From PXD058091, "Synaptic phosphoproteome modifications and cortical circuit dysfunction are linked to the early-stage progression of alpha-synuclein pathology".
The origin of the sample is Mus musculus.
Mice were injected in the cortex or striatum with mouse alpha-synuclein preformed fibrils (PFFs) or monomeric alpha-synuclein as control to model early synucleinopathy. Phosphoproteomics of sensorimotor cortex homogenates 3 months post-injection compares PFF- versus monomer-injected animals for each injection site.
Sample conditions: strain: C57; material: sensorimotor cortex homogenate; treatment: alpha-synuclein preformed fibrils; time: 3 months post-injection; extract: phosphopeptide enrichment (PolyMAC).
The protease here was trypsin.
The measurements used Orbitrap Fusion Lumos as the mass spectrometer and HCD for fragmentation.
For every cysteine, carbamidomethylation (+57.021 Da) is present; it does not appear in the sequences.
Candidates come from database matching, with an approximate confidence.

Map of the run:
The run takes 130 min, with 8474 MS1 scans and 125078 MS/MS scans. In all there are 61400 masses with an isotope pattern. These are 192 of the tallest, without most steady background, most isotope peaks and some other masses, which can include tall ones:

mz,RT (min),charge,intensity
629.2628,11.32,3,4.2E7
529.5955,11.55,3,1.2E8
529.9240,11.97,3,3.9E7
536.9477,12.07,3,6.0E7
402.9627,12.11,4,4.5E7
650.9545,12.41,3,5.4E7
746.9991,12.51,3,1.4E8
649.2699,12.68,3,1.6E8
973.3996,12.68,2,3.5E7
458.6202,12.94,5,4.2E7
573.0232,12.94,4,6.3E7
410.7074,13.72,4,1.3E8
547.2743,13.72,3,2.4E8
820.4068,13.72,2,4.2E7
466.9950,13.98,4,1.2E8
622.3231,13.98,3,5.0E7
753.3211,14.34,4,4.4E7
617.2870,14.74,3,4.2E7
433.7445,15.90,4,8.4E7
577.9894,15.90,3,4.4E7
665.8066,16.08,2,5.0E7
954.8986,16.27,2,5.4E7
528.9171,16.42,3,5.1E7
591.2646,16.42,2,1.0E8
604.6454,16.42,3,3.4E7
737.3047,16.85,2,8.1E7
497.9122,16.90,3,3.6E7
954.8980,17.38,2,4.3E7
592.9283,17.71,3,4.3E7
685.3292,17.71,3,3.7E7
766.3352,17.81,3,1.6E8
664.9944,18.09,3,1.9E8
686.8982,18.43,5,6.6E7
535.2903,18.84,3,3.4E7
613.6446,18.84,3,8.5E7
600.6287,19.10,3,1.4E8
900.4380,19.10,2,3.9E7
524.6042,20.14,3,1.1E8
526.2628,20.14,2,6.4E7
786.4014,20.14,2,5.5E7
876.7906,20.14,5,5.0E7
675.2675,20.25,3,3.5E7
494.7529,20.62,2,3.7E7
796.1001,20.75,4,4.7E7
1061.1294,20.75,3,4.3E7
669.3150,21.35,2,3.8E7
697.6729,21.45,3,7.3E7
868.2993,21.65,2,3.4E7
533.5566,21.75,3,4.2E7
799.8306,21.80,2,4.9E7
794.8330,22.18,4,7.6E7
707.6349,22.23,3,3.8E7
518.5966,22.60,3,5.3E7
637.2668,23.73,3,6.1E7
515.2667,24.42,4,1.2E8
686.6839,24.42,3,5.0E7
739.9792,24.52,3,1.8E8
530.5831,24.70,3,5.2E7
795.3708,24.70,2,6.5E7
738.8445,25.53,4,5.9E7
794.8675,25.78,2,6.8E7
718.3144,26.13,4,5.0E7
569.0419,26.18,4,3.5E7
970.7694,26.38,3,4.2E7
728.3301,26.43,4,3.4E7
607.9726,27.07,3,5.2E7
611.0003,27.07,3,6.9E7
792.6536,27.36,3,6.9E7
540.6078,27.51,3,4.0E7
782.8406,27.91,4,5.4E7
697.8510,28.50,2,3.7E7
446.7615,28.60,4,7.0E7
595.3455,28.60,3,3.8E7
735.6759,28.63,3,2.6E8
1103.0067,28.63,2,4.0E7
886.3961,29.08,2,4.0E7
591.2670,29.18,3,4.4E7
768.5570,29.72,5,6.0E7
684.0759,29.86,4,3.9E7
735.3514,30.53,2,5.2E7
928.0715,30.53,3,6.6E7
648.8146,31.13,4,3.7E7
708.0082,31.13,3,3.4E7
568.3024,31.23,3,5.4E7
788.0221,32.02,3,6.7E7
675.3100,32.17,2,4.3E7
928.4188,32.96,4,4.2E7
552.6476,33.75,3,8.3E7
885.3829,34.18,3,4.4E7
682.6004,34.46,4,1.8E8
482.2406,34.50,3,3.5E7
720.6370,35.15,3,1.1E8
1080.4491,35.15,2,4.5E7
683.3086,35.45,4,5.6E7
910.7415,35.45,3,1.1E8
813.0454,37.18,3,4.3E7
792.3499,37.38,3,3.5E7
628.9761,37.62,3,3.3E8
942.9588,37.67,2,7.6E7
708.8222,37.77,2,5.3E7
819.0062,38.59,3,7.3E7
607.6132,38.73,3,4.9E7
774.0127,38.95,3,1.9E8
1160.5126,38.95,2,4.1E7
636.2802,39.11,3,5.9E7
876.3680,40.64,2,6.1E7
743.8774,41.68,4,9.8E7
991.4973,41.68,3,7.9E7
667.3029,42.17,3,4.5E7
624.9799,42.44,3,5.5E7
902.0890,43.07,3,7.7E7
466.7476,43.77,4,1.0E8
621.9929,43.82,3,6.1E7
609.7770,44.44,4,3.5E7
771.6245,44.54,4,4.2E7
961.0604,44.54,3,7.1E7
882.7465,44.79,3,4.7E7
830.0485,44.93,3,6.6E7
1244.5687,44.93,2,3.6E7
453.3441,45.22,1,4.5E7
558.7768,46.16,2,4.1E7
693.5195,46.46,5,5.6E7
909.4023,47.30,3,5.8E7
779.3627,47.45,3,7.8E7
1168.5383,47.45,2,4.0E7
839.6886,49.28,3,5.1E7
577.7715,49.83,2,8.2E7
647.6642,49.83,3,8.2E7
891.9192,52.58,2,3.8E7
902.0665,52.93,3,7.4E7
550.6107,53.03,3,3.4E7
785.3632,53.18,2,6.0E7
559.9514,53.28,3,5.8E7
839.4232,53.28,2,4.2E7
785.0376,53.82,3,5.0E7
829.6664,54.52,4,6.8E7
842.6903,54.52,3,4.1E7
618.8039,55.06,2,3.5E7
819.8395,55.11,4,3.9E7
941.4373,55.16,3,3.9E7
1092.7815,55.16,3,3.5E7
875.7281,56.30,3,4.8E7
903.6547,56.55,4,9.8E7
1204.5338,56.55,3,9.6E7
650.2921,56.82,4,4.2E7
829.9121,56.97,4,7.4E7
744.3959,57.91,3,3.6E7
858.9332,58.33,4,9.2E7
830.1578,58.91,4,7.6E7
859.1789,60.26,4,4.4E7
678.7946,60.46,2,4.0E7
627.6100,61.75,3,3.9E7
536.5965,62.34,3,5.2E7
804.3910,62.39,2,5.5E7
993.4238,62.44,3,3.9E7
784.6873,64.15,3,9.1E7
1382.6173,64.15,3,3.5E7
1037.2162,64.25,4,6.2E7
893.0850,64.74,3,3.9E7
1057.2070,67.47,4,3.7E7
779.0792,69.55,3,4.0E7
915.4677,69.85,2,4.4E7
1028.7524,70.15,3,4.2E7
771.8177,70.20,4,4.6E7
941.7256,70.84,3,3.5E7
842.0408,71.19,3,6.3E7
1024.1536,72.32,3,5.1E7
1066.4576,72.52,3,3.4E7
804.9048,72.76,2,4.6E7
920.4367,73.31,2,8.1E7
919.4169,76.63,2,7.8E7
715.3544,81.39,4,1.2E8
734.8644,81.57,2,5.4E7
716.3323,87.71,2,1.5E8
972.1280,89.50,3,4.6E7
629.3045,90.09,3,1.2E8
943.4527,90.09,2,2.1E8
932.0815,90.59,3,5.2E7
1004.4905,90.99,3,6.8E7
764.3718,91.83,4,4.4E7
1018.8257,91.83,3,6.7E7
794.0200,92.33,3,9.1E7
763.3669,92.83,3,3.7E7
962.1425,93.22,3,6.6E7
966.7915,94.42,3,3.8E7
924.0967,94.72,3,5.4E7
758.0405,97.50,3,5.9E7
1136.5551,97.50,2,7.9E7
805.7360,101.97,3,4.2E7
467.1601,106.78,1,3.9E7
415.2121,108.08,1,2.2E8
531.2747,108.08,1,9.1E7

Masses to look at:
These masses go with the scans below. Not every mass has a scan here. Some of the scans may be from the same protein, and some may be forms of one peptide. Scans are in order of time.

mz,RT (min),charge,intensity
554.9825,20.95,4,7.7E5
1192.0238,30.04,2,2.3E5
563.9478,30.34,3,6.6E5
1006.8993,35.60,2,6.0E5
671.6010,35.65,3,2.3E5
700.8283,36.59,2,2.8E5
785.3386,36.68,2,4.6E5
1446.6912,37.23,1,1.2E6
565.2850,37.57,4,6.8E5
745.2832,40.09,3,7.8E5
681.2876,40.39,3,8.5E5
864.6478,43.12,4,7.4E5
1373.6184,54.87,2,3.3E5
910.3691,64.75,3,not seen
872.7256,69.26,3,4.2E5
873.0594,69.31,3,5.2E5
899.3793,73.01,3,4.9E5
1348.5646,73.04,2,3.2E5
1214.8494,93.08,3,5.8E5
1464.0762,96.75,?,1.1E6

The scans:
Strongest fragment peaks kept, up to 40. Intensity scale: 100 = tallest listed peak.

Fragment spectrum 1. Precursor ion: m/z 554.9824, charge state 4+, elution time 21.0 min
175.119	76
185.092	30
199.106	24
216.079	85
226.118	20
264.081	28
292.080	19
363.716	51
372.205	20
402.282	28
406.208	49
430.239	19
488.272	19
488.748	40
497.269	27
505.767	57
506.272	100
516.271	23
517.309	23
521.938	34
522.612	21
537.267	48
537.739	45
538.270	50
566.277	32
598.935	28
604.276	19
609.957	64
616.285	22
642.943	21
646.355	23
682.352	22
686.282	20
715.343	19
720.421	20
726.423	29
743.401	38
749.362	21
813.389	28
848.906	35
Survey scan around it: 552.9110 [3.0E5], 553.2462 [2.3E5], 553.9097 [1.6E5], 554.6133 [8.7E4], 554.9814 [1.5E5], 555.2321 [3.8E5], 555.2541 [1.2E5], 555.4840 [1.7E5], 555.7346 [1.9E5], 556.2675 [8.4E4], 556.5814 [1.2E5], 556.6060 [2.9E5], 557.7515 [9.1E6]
Fragment ions:
175.119 → y(1)
743.401 → y(6)
848.906 → y(14)-H3PO4++
813.389 → y(13)-H3PO4++
402.282 → y(3)
264.081 → a(2)
598.935 → y(14)+++
646.355 → y(5)
517.309 → y(4)
749.362 → y(12)-H3PO4++
372.205 → y(6)++
292.080 → b(2)
Best candidate: CMMAQYNRHDS(+79.97)PEDVKR
Estimated probability: 0.99

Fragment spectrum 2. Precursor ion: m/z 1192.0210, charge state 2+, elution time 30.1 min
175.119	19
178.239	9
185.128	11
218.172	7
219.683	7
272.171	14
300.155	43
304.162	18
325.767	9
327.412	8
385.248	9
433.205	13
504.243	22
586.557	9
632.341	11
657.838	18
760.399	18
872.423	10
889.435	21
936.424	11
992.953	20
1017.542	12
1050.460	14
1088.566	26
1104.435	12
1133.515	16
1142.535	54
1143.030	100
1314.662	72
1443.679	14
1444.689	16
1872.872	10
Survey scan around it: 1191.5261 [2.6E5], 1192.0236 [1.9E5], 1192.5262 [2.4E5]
Fragment ions:
1143.030 → precursor-H3PO4++ isotope
1314.662 → y(11)
1142.535 → precursor-H3PO4++
300.155 → b(3)
1088.566 → y(9)
504.243 → y(4)
889.435 → y(7)
992.953 → y(17)-H3PO4++
175.119 → y(1)
657.838 → y(11)++
304.162 → y(2)
760.399 → y(6)
1050.460 → y(18)-H3PO4++
433.205 → y(3)
1017.542 → y(8)
936.424 → y(16)-H3PO4++
632.341 → y(5)
185.128 → b(2)
872.423 → y(7)-NH3
Best candidate: ALDIDS(+79.97)DEEPEAKEQKAEER via the M+1 peak
Estimated probability: 0.99

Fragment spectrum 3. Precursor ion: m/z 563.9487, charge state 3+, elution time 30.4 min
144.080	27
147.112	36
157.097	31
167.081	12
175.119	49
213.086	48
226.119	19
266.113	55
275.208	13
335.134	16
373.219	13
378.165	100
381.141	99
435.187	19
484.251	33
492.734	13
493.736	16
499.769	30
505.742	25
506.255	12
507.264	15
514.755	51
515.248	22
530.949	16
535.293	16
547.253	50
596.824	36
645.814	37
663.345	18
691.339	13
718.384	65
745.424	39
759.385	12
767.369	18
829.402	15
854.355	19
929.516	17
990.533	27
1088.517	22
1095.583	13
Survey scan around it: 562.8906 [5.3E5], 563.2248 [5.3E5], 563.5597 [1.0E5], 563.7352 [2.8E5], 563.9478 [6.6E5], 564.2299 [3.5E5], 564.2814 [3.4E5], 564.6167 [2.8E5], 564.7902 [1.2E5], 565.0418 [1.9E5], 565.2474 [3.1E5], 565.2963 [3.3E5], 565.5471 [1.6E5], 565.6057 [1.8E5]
Fragment ions:
718.384 → y(13)-H3PO4++
745.424 → y(6)
645.814 → y(11)++
147.112 → y(1)
596.824 → y(11)-H3PO4++
157.097 → b(2)
499.769 → y(9)-H3PO4++
663.345 → b(7)-H3PO4
767.369 → y(13)++
929.516 → y(8)
535.293 → y(4)
373.219 → y(6)++
275.208 → y(2)
1095.583 → y(10)-H3PO4
Best candidate: GVDKPPS(+79.97)PSPIEMKK
Estimated probability: 0.95

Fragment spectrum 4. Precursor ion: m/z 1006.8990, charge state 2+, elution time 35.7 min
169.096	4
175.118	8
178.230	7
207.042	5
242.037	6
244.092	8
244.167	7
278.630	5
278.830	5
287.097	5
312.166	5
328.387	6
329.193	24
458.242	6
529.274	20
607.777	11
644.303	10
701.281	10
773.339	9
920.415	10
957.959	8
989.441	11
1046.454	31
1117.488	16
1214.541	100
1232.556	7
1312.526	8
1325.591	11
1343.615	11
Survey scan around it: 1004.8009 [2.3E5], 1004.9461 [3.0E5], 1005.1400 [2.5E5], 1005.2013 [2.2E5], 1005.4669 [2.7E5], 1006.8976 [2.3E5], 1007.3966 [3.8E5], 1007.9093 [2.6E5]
Fragment ions:
1214.541 → y(12)-H3PO4
1046.454 → y(10)-H3PO4
329.193 → y(3)
529.274 → y(5)
1117.488 → y(11)-H3PO4
989.441 → y(9)-H3PO4
607.777 → y(12)-H3PO4++
644.303 → y(6)
701.281 → b(8)
920.415 → y(8)
773.339 → y(7)
1312.526 → y(12)
175.118 → y(1)
244.092 → int(GGE)
458.242 → y(4)
312.166 → y(3)-NH3
169.096 → int(PA)
Best candidate: VDGGGGEEPAGS(+79.97)FEDAEGPR
Estimated probability: 0.99

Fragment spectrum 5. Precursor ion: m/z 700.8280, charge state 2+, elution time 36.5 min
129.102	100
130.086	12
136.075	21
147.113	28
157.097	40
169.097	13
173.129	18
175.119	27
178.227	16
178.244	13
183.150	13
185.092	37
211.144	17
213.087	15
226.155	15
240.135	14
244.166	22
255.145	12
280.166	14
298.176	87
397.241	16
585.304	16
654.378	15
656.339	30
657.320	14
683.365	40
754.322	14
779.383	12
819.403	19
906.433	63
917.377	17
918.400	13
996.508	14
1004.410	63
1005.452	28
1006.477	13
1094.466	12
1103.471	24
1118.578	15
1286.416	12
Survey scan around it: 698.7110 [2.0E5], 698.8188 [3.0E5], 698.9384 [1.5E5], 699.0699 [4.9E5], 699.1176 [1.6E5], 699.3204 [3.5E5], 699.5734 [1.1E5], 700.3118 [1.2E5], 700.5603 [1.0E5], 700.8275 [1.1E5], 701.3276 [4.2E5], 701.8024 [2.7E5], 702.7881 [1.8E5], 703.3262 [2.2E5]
Fragment ions:
129.102 → y(1)-H2O
298.176 → b(3)
1004.410 → y(10)
906.433 → y(10)-H3PO4
157.097 → a(2)
185.092 → b(2)
656.339 → y(8)-H3PO4
147.113 → y(1)
1103.471 → y(11)
244.166 → y(2)
136.075 → Imm-Y
819.403 → y(9)-H3PO4
211.144 → int(PL)
917.377 → y(9)
397.241 → b(4)
585.304 → y(7)-H3PO4
226.155 → y(2)-H2O
1118.578 → y(12)-H3PO4
280.166 → b(3)-H2O
657.320 → y(13)++
754.322 → y(8)
183.150 → int(PL-CO)
130.086 → y(1)-NH3
Best candidate: SPLVSYAAS(+79.97)GGSPK
Estimated probability: 0.50
Also possible: SPLVSYAASGGS(+79.97)PK - 0.45
Localization is not certain.

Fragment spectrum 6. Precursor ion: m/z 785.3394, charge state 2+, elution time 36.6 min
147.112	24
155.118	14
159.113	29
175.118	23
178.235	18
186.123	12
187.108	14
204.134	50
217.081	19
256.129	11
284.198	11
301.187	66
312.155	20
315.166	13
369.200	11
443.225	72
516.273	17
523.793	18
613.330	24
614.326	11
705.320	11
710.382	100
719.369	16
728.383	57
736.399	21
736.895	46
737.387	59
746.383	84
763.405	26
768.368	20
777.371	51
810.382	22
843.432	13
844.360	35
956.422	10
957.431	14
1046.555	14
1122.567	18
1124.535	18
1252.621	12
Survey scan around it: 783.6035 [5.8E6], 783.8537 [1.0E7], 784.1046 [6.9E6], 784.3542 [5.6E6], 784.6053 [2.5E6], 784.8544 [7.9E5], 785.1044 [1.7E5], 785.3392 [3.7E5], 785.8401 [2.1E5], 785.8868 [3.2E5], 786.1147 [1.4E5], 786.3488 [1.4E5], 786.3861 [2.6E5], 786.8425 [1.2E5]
Fragment ions:
301.187 → y(3)
204.134 → y(2)
159.113 → a(2)
147.112 → y(1)
516.273 → b(5)
187.108 → b(2)
186.123 → y(2)-H2O
256.129 → b(3)-H2O
956.422 → y(9)-H3PO4
Best candidate: SVSEINS(+79.97)DDELPGK
Estimated probability: 0.55
Also possible: SVS(+79.97)EINSDDELPGK - 0.30; something unlisted - 0.15
Localization is not certain.

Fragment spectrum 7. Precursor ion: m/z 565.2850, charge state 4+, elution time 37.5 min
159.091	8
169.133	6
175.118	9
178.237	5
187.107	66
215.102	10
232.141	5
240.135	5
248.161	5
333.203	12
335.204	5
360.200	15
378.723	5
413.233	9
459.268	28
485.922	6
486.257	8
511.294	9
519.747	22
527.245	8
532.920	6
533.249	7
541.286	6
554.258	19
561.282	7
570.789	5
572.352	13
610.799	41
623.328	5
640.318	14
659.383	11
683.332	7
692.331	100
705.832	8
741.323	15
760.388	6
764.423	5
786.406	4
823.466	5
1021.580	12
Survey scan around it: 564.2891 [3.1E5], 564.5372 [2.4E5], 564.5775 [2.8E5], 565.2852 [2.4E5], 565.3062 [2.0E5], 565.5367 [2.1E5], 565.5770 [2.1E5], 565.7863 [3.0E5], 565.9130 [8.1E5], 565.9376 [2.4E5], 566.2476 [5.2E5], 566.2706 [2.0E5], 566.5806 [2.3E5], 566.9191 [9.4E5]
Fragment ions:
459.268 → y(4)
360.200 → y(3)
572.352 → y(5)
1021.580 → y(10)-H3PO4
659.383 → y(6)
511.294 → y(10)-H3PO4++
413.233 → y(8)-H3PO4++
175.118 → y(1)
561.282 → b(10)-H2O++
378.723 → y(7)++
764.423 → b(7)-H2O
240.135 → b(2)-H2O
232.141 → y(2)
Best candidate: EKKEPVANQDPVS(+79.97)PSLVQGR
Estimated probability: 0.90

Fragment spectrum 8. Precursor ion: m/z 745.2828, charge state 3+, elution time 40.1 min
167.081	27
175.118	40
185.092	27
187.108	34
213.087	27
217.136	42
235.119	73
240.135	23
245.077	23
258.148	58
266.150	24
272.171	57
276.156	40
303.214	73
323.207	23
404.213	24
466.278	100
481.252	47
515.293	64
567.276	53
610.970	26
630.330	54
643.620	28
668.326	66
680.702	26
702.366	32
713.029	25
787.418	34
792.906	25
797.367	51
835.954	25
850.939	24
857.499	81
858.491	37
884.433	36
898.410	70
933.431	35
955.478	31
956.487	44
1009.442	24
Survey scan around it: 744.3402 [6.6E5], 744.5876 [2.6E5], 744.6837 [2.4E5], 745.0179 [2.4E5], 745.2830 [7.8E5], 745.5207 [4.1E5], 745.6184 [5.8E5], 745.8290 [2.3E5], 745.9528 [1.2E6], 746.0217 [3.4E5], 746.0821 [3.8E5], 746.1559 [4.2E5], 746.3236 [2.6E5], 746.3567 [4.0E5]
Fragment ions:
898.410 → y(7)
668.326 → y(5)
258.148 → y(2)-H2O
567.276 → y(4)
797.367 → y(6)
276.156 → y(2)
404.213 → y(3)
1009.442 → y(8)-H2O
Best candidate: LT(+79.97)S(+79.97)IGSDEDEETETYQEK
Estimated probability: 0.35
Also possible: LTS(+79.97)IGS(+79.97)DEDEETETYQEK - 0.25; LT(+79.97)SIGS(+79.97)DEDEETETYQEK - 0.25
Localization is not certain.

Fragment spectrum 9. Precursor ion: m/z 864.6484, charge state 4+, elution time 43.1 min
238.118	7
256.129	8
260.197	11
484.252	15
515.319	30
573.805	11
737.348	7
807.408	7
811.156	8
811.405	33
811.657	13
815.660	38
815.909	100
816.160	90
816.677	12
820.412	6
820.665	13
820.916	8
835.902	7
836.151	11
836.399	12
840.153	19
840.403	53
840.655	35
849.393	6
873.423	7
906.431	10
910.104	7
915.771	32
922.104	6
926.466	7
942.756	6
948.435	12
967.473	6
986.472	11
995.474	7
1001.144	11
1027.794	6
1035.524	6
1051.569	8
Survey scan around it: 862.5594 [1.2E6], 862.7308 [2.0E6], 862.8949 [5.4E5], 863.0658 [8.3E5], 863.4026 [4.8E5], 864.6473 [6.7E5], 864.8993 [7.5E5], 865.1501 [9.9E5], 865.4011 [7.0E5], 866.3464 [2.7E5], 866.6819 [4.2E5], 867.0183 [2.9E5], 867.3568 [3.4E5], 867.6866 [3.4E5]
Fragment ions: -
Best candidate: no reliable match

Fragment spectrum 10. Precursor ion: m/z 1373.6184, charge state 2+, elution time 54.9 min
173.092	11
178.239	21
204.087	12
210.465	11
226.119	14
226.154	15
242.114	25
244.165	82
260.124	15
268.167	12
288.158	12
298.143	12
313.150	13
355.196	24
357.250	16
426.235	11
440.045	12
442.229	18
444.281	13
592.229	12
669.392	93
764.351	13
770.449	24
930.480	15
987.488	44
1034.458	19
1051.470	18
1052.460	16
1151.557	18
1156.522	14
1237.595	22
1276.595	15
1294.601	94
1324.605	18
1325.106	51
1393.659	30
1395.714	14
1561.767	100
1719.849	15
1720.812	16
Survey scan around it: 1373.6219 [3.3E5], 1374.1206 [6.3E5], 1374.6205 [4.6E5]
Fragment ions:
1561.767 → y(15)
1294.601 → y(12)
669.392 → y(6)
244.165 → y(2)
1325.106 → precursor-H3PO4++ isotope
987.488 → y(9)
1393.659 → y(13)
242.114 → b(3)-H2O
355.196 → b(4)-H2O
770.449 → y(7)
1237.595 → y(11)
442.229 → b(5)-H2O
1324.605 → precursor-H3PO4++
357.250 → y(3)
226.154 → y(2)-H2O
260.124 → b(3)
930.480 → y(8)
1719.849 → y(17)
1276.595 → y(12)-H2O
226.119 → int(PQ)
444.281 → y(4)
313.150 → int(PQS)
268.167 → int(PAV)
288.158 → int(SIS)
173.092 → b(2)
426.235 → int(PQSL)
Best candidate: TASISSS(+79.97)PSEGTPAVGSYGCTPQSLPK
Estimated probability: 0.60
Also possible: TASISSSPS(+79.97)EGTPAVGSYGCTPQSLPK - 0.10; TASISS(+79.97)SPSEGTPAVGSYGCTPQSLPK - 0.10; TASIS(+79.97)SSPSEGTPAVGSYGCTPQSLPK - 0.10
Localization is not certain.

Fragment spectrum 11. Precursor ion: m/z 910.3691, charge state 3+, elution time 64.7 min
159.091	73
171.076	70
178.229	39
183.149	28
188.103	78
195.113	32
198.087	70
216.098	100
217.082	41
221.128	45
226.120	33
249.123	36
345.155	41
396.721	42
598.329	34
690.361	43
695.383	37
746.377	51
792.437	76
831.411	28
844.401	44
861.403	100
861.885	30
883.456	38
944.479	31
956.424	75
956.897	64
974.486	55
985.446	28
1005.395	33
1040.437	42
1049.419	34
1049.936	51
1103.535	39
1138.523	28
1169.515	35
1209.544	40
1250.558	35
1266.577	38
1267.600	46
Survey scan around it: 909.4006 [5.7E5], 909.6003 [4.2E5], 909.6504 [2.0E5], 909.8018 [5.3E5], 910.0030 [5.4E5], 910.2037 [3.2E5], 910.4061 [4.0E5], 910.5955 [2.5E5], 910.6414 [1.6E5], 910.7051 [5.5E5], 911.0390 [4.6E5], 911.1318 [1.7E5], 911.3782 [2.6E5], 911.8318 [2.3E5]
Fragment ions:
216.098 → b(2)
861.403 → y(7)
188.103 → a(2)
159.091 → Imm-W
198.087 → b(2)-H2O
974.486 → y(8)
746.377 → y(6)
345.155 → b(3)-H2O
1103.535 → y(9)
1266.577 → y(10)
Best candidate: NTFTAWS(+79.97)EEDSDYEIDDRDVNK
Estimated probability: 0.45
Also possible: NTFTAWSEEDS(+79.97)DYEIDDRDVNK - 0.30; NTFT(+79.97)AWSEEDSDYEIDDRDVNK - 0.10; something unlisted - 0.15
Localization is not certain.

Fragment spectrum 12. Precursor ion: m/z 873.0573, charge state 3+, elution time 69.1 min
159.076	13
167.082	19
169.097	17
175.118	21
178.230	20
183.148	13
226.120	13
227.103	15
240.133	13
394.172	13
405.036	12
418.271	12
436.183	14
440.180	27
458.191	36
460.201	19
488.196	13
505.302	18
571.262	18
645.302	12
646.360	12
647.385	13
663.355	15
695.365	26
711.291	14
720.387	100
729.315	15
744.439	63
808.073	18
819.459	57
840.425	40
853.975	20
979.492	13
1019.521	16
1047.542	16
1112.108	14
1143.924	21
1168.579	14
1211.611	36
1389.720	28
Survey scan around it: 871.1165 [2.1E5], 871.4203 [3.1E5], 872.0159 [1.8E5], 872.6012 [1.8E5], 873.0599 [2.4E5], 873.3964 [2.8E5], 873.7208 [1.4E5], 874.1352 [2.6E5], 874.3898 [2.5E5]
Fragment ions:
720.387 → y(8)
819.459 → y(9)
458.191 → int(PGTSD)
1389.720 → y(15)
695.365 → y(15)++
460.201 → a(5)
505.302 → y(5)
729.315 → b(8)-H2O
663.355 → y(7)
488.196 → b(5)
418.271 → y(4)
Best candidate: SDDGLSTASS(+79.97)PEPGTSDLVGSASSALK via the M+1 peak
Estimated probability: 0.55
Also possible: SDDGLSTAS(+79.97)SPEPGTSDLVGSASSALK via the M+1 peak - 0.10; SDDGLS(+79.97)TASSPEPGTSDLVGSASSALK via the M+1 peak - 0.10; SDDGLST(+79.97)ASSPEPGTSDLVGSASSALK via the M+1 peak - 0.10; something unlisted - 0.15
Localization is not certain.

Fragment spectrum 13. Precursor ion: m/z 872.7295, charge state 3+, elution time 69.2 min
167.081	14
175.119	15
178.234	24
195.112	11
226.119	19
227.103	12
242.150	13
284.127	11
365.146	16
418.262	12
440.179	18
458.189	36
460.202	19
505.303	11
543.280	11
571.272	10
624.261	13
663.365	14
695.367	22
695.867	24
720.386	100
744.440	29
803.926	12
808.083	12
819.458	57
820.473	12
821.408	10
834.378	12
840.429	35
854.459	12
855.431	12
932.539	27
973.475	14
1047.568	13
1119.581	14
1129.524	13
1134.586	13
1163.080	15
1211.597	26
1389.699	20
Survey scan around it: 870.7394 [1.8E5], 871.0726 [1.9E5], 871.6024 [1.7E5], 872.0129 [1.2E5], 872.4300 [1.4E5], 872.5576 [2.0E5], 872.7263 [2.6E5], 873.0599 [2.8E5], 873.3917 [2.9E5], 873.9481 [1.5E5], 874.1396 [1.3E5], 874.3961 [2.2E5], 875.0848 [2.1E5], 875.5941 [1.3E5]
Fragment ions:
720.386 → y(8)
819.458 → y(9)
458.189 → int(PGTSD)
932.539 → y(10)
695.867 → y(15)++ isotope
695.367 → y(15)++
1389.699 → y(15)
663.365 → y(7)
1134.586 → y(12)
1047.568 → y(11)
418.262 → y(4)
505.303 → y(5)
571.272 → int(PGTSDL)
Best candidate: SDDGLSTASS(+79.97)PEPGTSDLVGSASSALK
Estimated probability: 0.35
Also possible: S(+79.97)DDGLSTASSPEPGTSDLVGSASSALK - 0.20; SDDGLS(+79.97)TASSPEPGTSDLVGSASSALK - 0.15; SDDGLSTAS(+79.97)SPEPGTSDLVGSASSALK - 0.10; something unlisted - 0.20
Localization is not certain.

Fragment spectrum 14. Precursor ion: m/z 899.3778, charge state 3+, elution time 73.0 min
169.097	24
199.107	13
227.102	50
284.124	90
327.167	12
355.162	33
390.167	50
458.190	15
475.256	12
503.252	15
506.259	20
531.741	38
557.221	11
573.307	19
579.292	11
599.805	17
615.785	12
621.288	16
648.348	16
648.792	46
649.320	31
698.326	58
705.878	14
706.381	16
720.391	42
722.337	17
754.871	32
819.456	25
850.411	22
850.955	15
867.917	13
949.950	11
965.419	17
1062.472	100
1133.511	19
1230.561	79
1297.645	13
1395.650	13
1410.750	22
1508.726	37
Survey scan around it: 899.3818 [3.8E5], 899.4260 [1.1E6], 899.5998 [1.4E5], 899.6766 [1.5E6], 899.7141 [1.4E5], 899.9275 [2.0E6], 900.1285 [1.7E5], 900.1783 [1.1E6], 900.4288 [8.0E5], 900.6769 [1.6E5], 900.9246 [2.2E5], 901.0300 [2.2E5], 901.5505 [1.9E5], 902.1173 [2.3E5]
Fragment ions:
720.391 → y(8)
819.456 → y(9)
557.221 → b(6)-H3PO4
Best candidate: S(+79.97)DDGLSTASS(+79.97)PEPGTSDLVGSASSALK
Estimated probability: 0.10
Also possible: SDDGLSTASS(+79.97)PEPGTS(+79.97)DLVGSASSALK - 0.05; S(+79.97)DDGLSTASSPEPGTS(+79.97)DLVGSASSALK - 0.05; something unlisted - 0.80
Localization is not certain.

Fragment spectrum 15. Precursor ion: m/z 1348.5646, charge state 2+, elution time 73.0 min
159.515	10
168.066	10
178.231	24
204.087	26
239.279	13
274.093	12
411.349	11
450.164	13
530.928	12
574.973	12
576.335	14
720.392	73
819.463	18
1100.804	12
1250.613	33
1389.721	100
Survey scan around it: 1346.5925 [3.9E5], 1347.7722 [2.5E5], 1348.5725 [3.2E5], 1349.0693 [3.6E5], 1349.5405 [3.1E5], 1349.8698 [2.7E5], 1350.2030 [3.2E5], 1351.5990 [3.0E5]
Fragment ions:
1389.721 → y(15)
720.392 → y(8)
819.463 → y(9)
576.335 → y(6)
Best candidate: SDDGLSTAS(+79.97)S(+79.97)PEPGTSDLVGSASSALK
Estimated probability: 0.15
Also possible: SDDGLS(+79.97)TASS(+79.97)PEPGTSDLVGSASSALK - 0.15; S(+79.97)DDGLSTASS(+79.97)PEPGTSDLVGSASSALK - 0.10; SDDGLST(+79.97)ASS(+79.97)PEPGTSDLVGSASSALK - 0.05; something unlisted - 0.55
Localization is not certain.

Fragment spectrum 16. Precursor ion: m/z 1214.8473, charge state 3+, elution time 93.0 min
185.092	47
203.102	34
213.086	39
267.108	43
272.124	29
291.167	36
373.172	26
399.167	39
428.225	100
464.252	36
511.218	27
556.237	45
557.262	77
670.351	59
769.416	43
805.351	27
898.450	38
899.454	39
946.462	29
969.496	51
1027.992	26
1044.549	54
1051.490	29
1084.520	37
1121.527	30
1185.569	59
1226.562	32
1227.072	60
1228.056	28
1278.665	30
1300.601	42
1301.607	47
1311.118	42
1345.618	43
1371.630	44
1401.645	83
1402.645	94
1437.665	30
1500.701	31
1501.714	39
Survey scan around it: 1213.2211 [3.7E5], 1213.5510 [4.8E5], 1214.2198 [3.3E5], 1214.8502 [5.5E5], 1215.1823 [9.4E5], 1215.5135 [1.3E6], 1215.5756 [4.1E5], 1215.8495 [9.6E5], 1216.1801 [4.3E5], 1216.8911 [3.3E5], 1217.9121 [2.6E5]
Fragment ions:
428.225 → y(4)
1402.645 → y(13) isotope
1401.645 → y(13)
557.262 → y(5)
1227.072 → y(21)++ isotope
670.351 → y(6)
1185.569 → y(11)
969.496 → y(9)
1301.607 → y(23)-H2O++
185.092 → b(2)-H2O
769.416 → y(7)
267.108 → int(EH)
1300.601 → y(12)
213.086 → int(PD)
899.454 → y(8) isotope
399.167 → int(PDW)
1501.714 → y(14) isotope
898.450 → y(8)
1084.520 → y(10)
291.167 → y(3)
203.102 → b(2)
1226.562 → y(21)++
1500.701 → y(14)
272.124 → b(3)-H2O
805.351 → int(PDWYKD)
373.172 → b(4)-H2O
Best candidate: TTSTSNPS(+79.97)S(+79.97)PAPDWYKDFVTDTDAEVLEHSGK
Estimated probability: 0.40
Also possible: TTS(+79.97)TSNPSS(+79.97)PAPDWYKDFVTDTDAEVLEHSGK - 0.15; TTSTS(+79.97)NPSS(+79.97)PAPDWYKDFVTDTDAEVLEHSGK - 0.05; TTS(+79.97)TSNPS(+79.97)SPAPDWYKDFVTDTDAEVLEHSGK - 0.05; something unlisted - 0.35
Localization is not certain.

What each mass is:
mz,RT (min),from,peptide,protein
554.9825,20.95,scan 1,CMMAQYNRHDS(+79.97)PEDVKR,Stip1
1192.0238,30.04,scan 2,ALDIDS(+79.97)DEEPEAKEQKAEER via the M+1 peak,Arhgef26
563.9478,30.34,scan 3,GVDKPPS(+79.97)PSPIEMKK,Bcl11a
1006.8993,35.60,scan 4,VDGGGGEEPAGS(+79.97)FEDAEGPR,Hcn1
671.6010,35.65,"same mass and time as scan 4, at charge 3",VDGGGGEEPAGS(+79.97)FEDAEGPR,Hcn1
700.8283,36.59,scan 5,SPLVSYAAS(+79.97)GGSPK (site uncertain),Arhgef26
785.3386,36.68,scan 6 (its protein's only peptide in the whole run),SVSEINS(+79.97)DDELPGK (site uncertain),Tmf1 (rests on one peptide)
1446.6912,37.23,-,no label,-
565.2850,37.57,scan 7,EKKEPVANQDPVS(+79.97)PSLVQGR,Chrm2
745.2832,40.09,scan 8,LT(+79.97)S(+79.97)IGSDEDEETETYQEK (site uncertain),Slc12a6
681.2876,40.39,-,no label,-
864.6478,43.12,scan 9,no label,-
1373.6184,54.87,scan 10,TASISSS(+79.97)PSEGTPAVGSYGCTPQSLPK (site uncertain),Larp1
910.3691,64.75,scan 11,NTFTAWS(+79.97)EEDSDYEIDDRDVNK (site uncertain),Larp1
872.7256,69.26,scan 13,SDDGLSTASS(+79.97)PEPGTSDLVGSASSALK (site uncertain),Bcl11a
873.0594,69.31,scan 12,SDDGLSTASS(+79.97)PEPGTSDLVGSASSALK via the M+1 peak (site uncertain),Bcl11a
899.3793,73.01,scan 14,S(+79.97)DDGLSTASS(+79.97)PEPGTSDLVGSASSALK (only a guess),"Bcl11a, if the peptide is right"
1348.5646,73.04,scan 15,SDDGLSTAS(+79.97)S(+79.97)PEPGTSDLVGSASSALK (only a guess),"Bcl11a, if the peptide is right"
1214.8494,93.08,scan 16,TTSTSNPS(+79.97)S(+79.97)PAPDWYKDFVTDTDAEVLEHSGK (only a guess),"Atrx, if the peptide is right"
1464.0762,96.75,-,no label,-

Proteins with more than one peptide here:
- Scans 2 and 5: 2 peptides of Rho guanine nucleotide exchange factor 26 (Arhgef26, D3YYY8). These scans cover residues 112-125 and 385-404 of its 869 residues.
- Scans 3, 12 and 13: 2 peptides of BCL11 transcription factor A (Bcl11a, Q9QYE3). These scans cover residues 80-94 and 438-464 of its 835 residues. Scans 14 and 15 may belong here too.
- Scans 10 and 11: 2 peptides of La-related protein 1 (Larp1, Q6ZQ58). These scans cover residues 598-619 and 822-848 of its 1072 residues.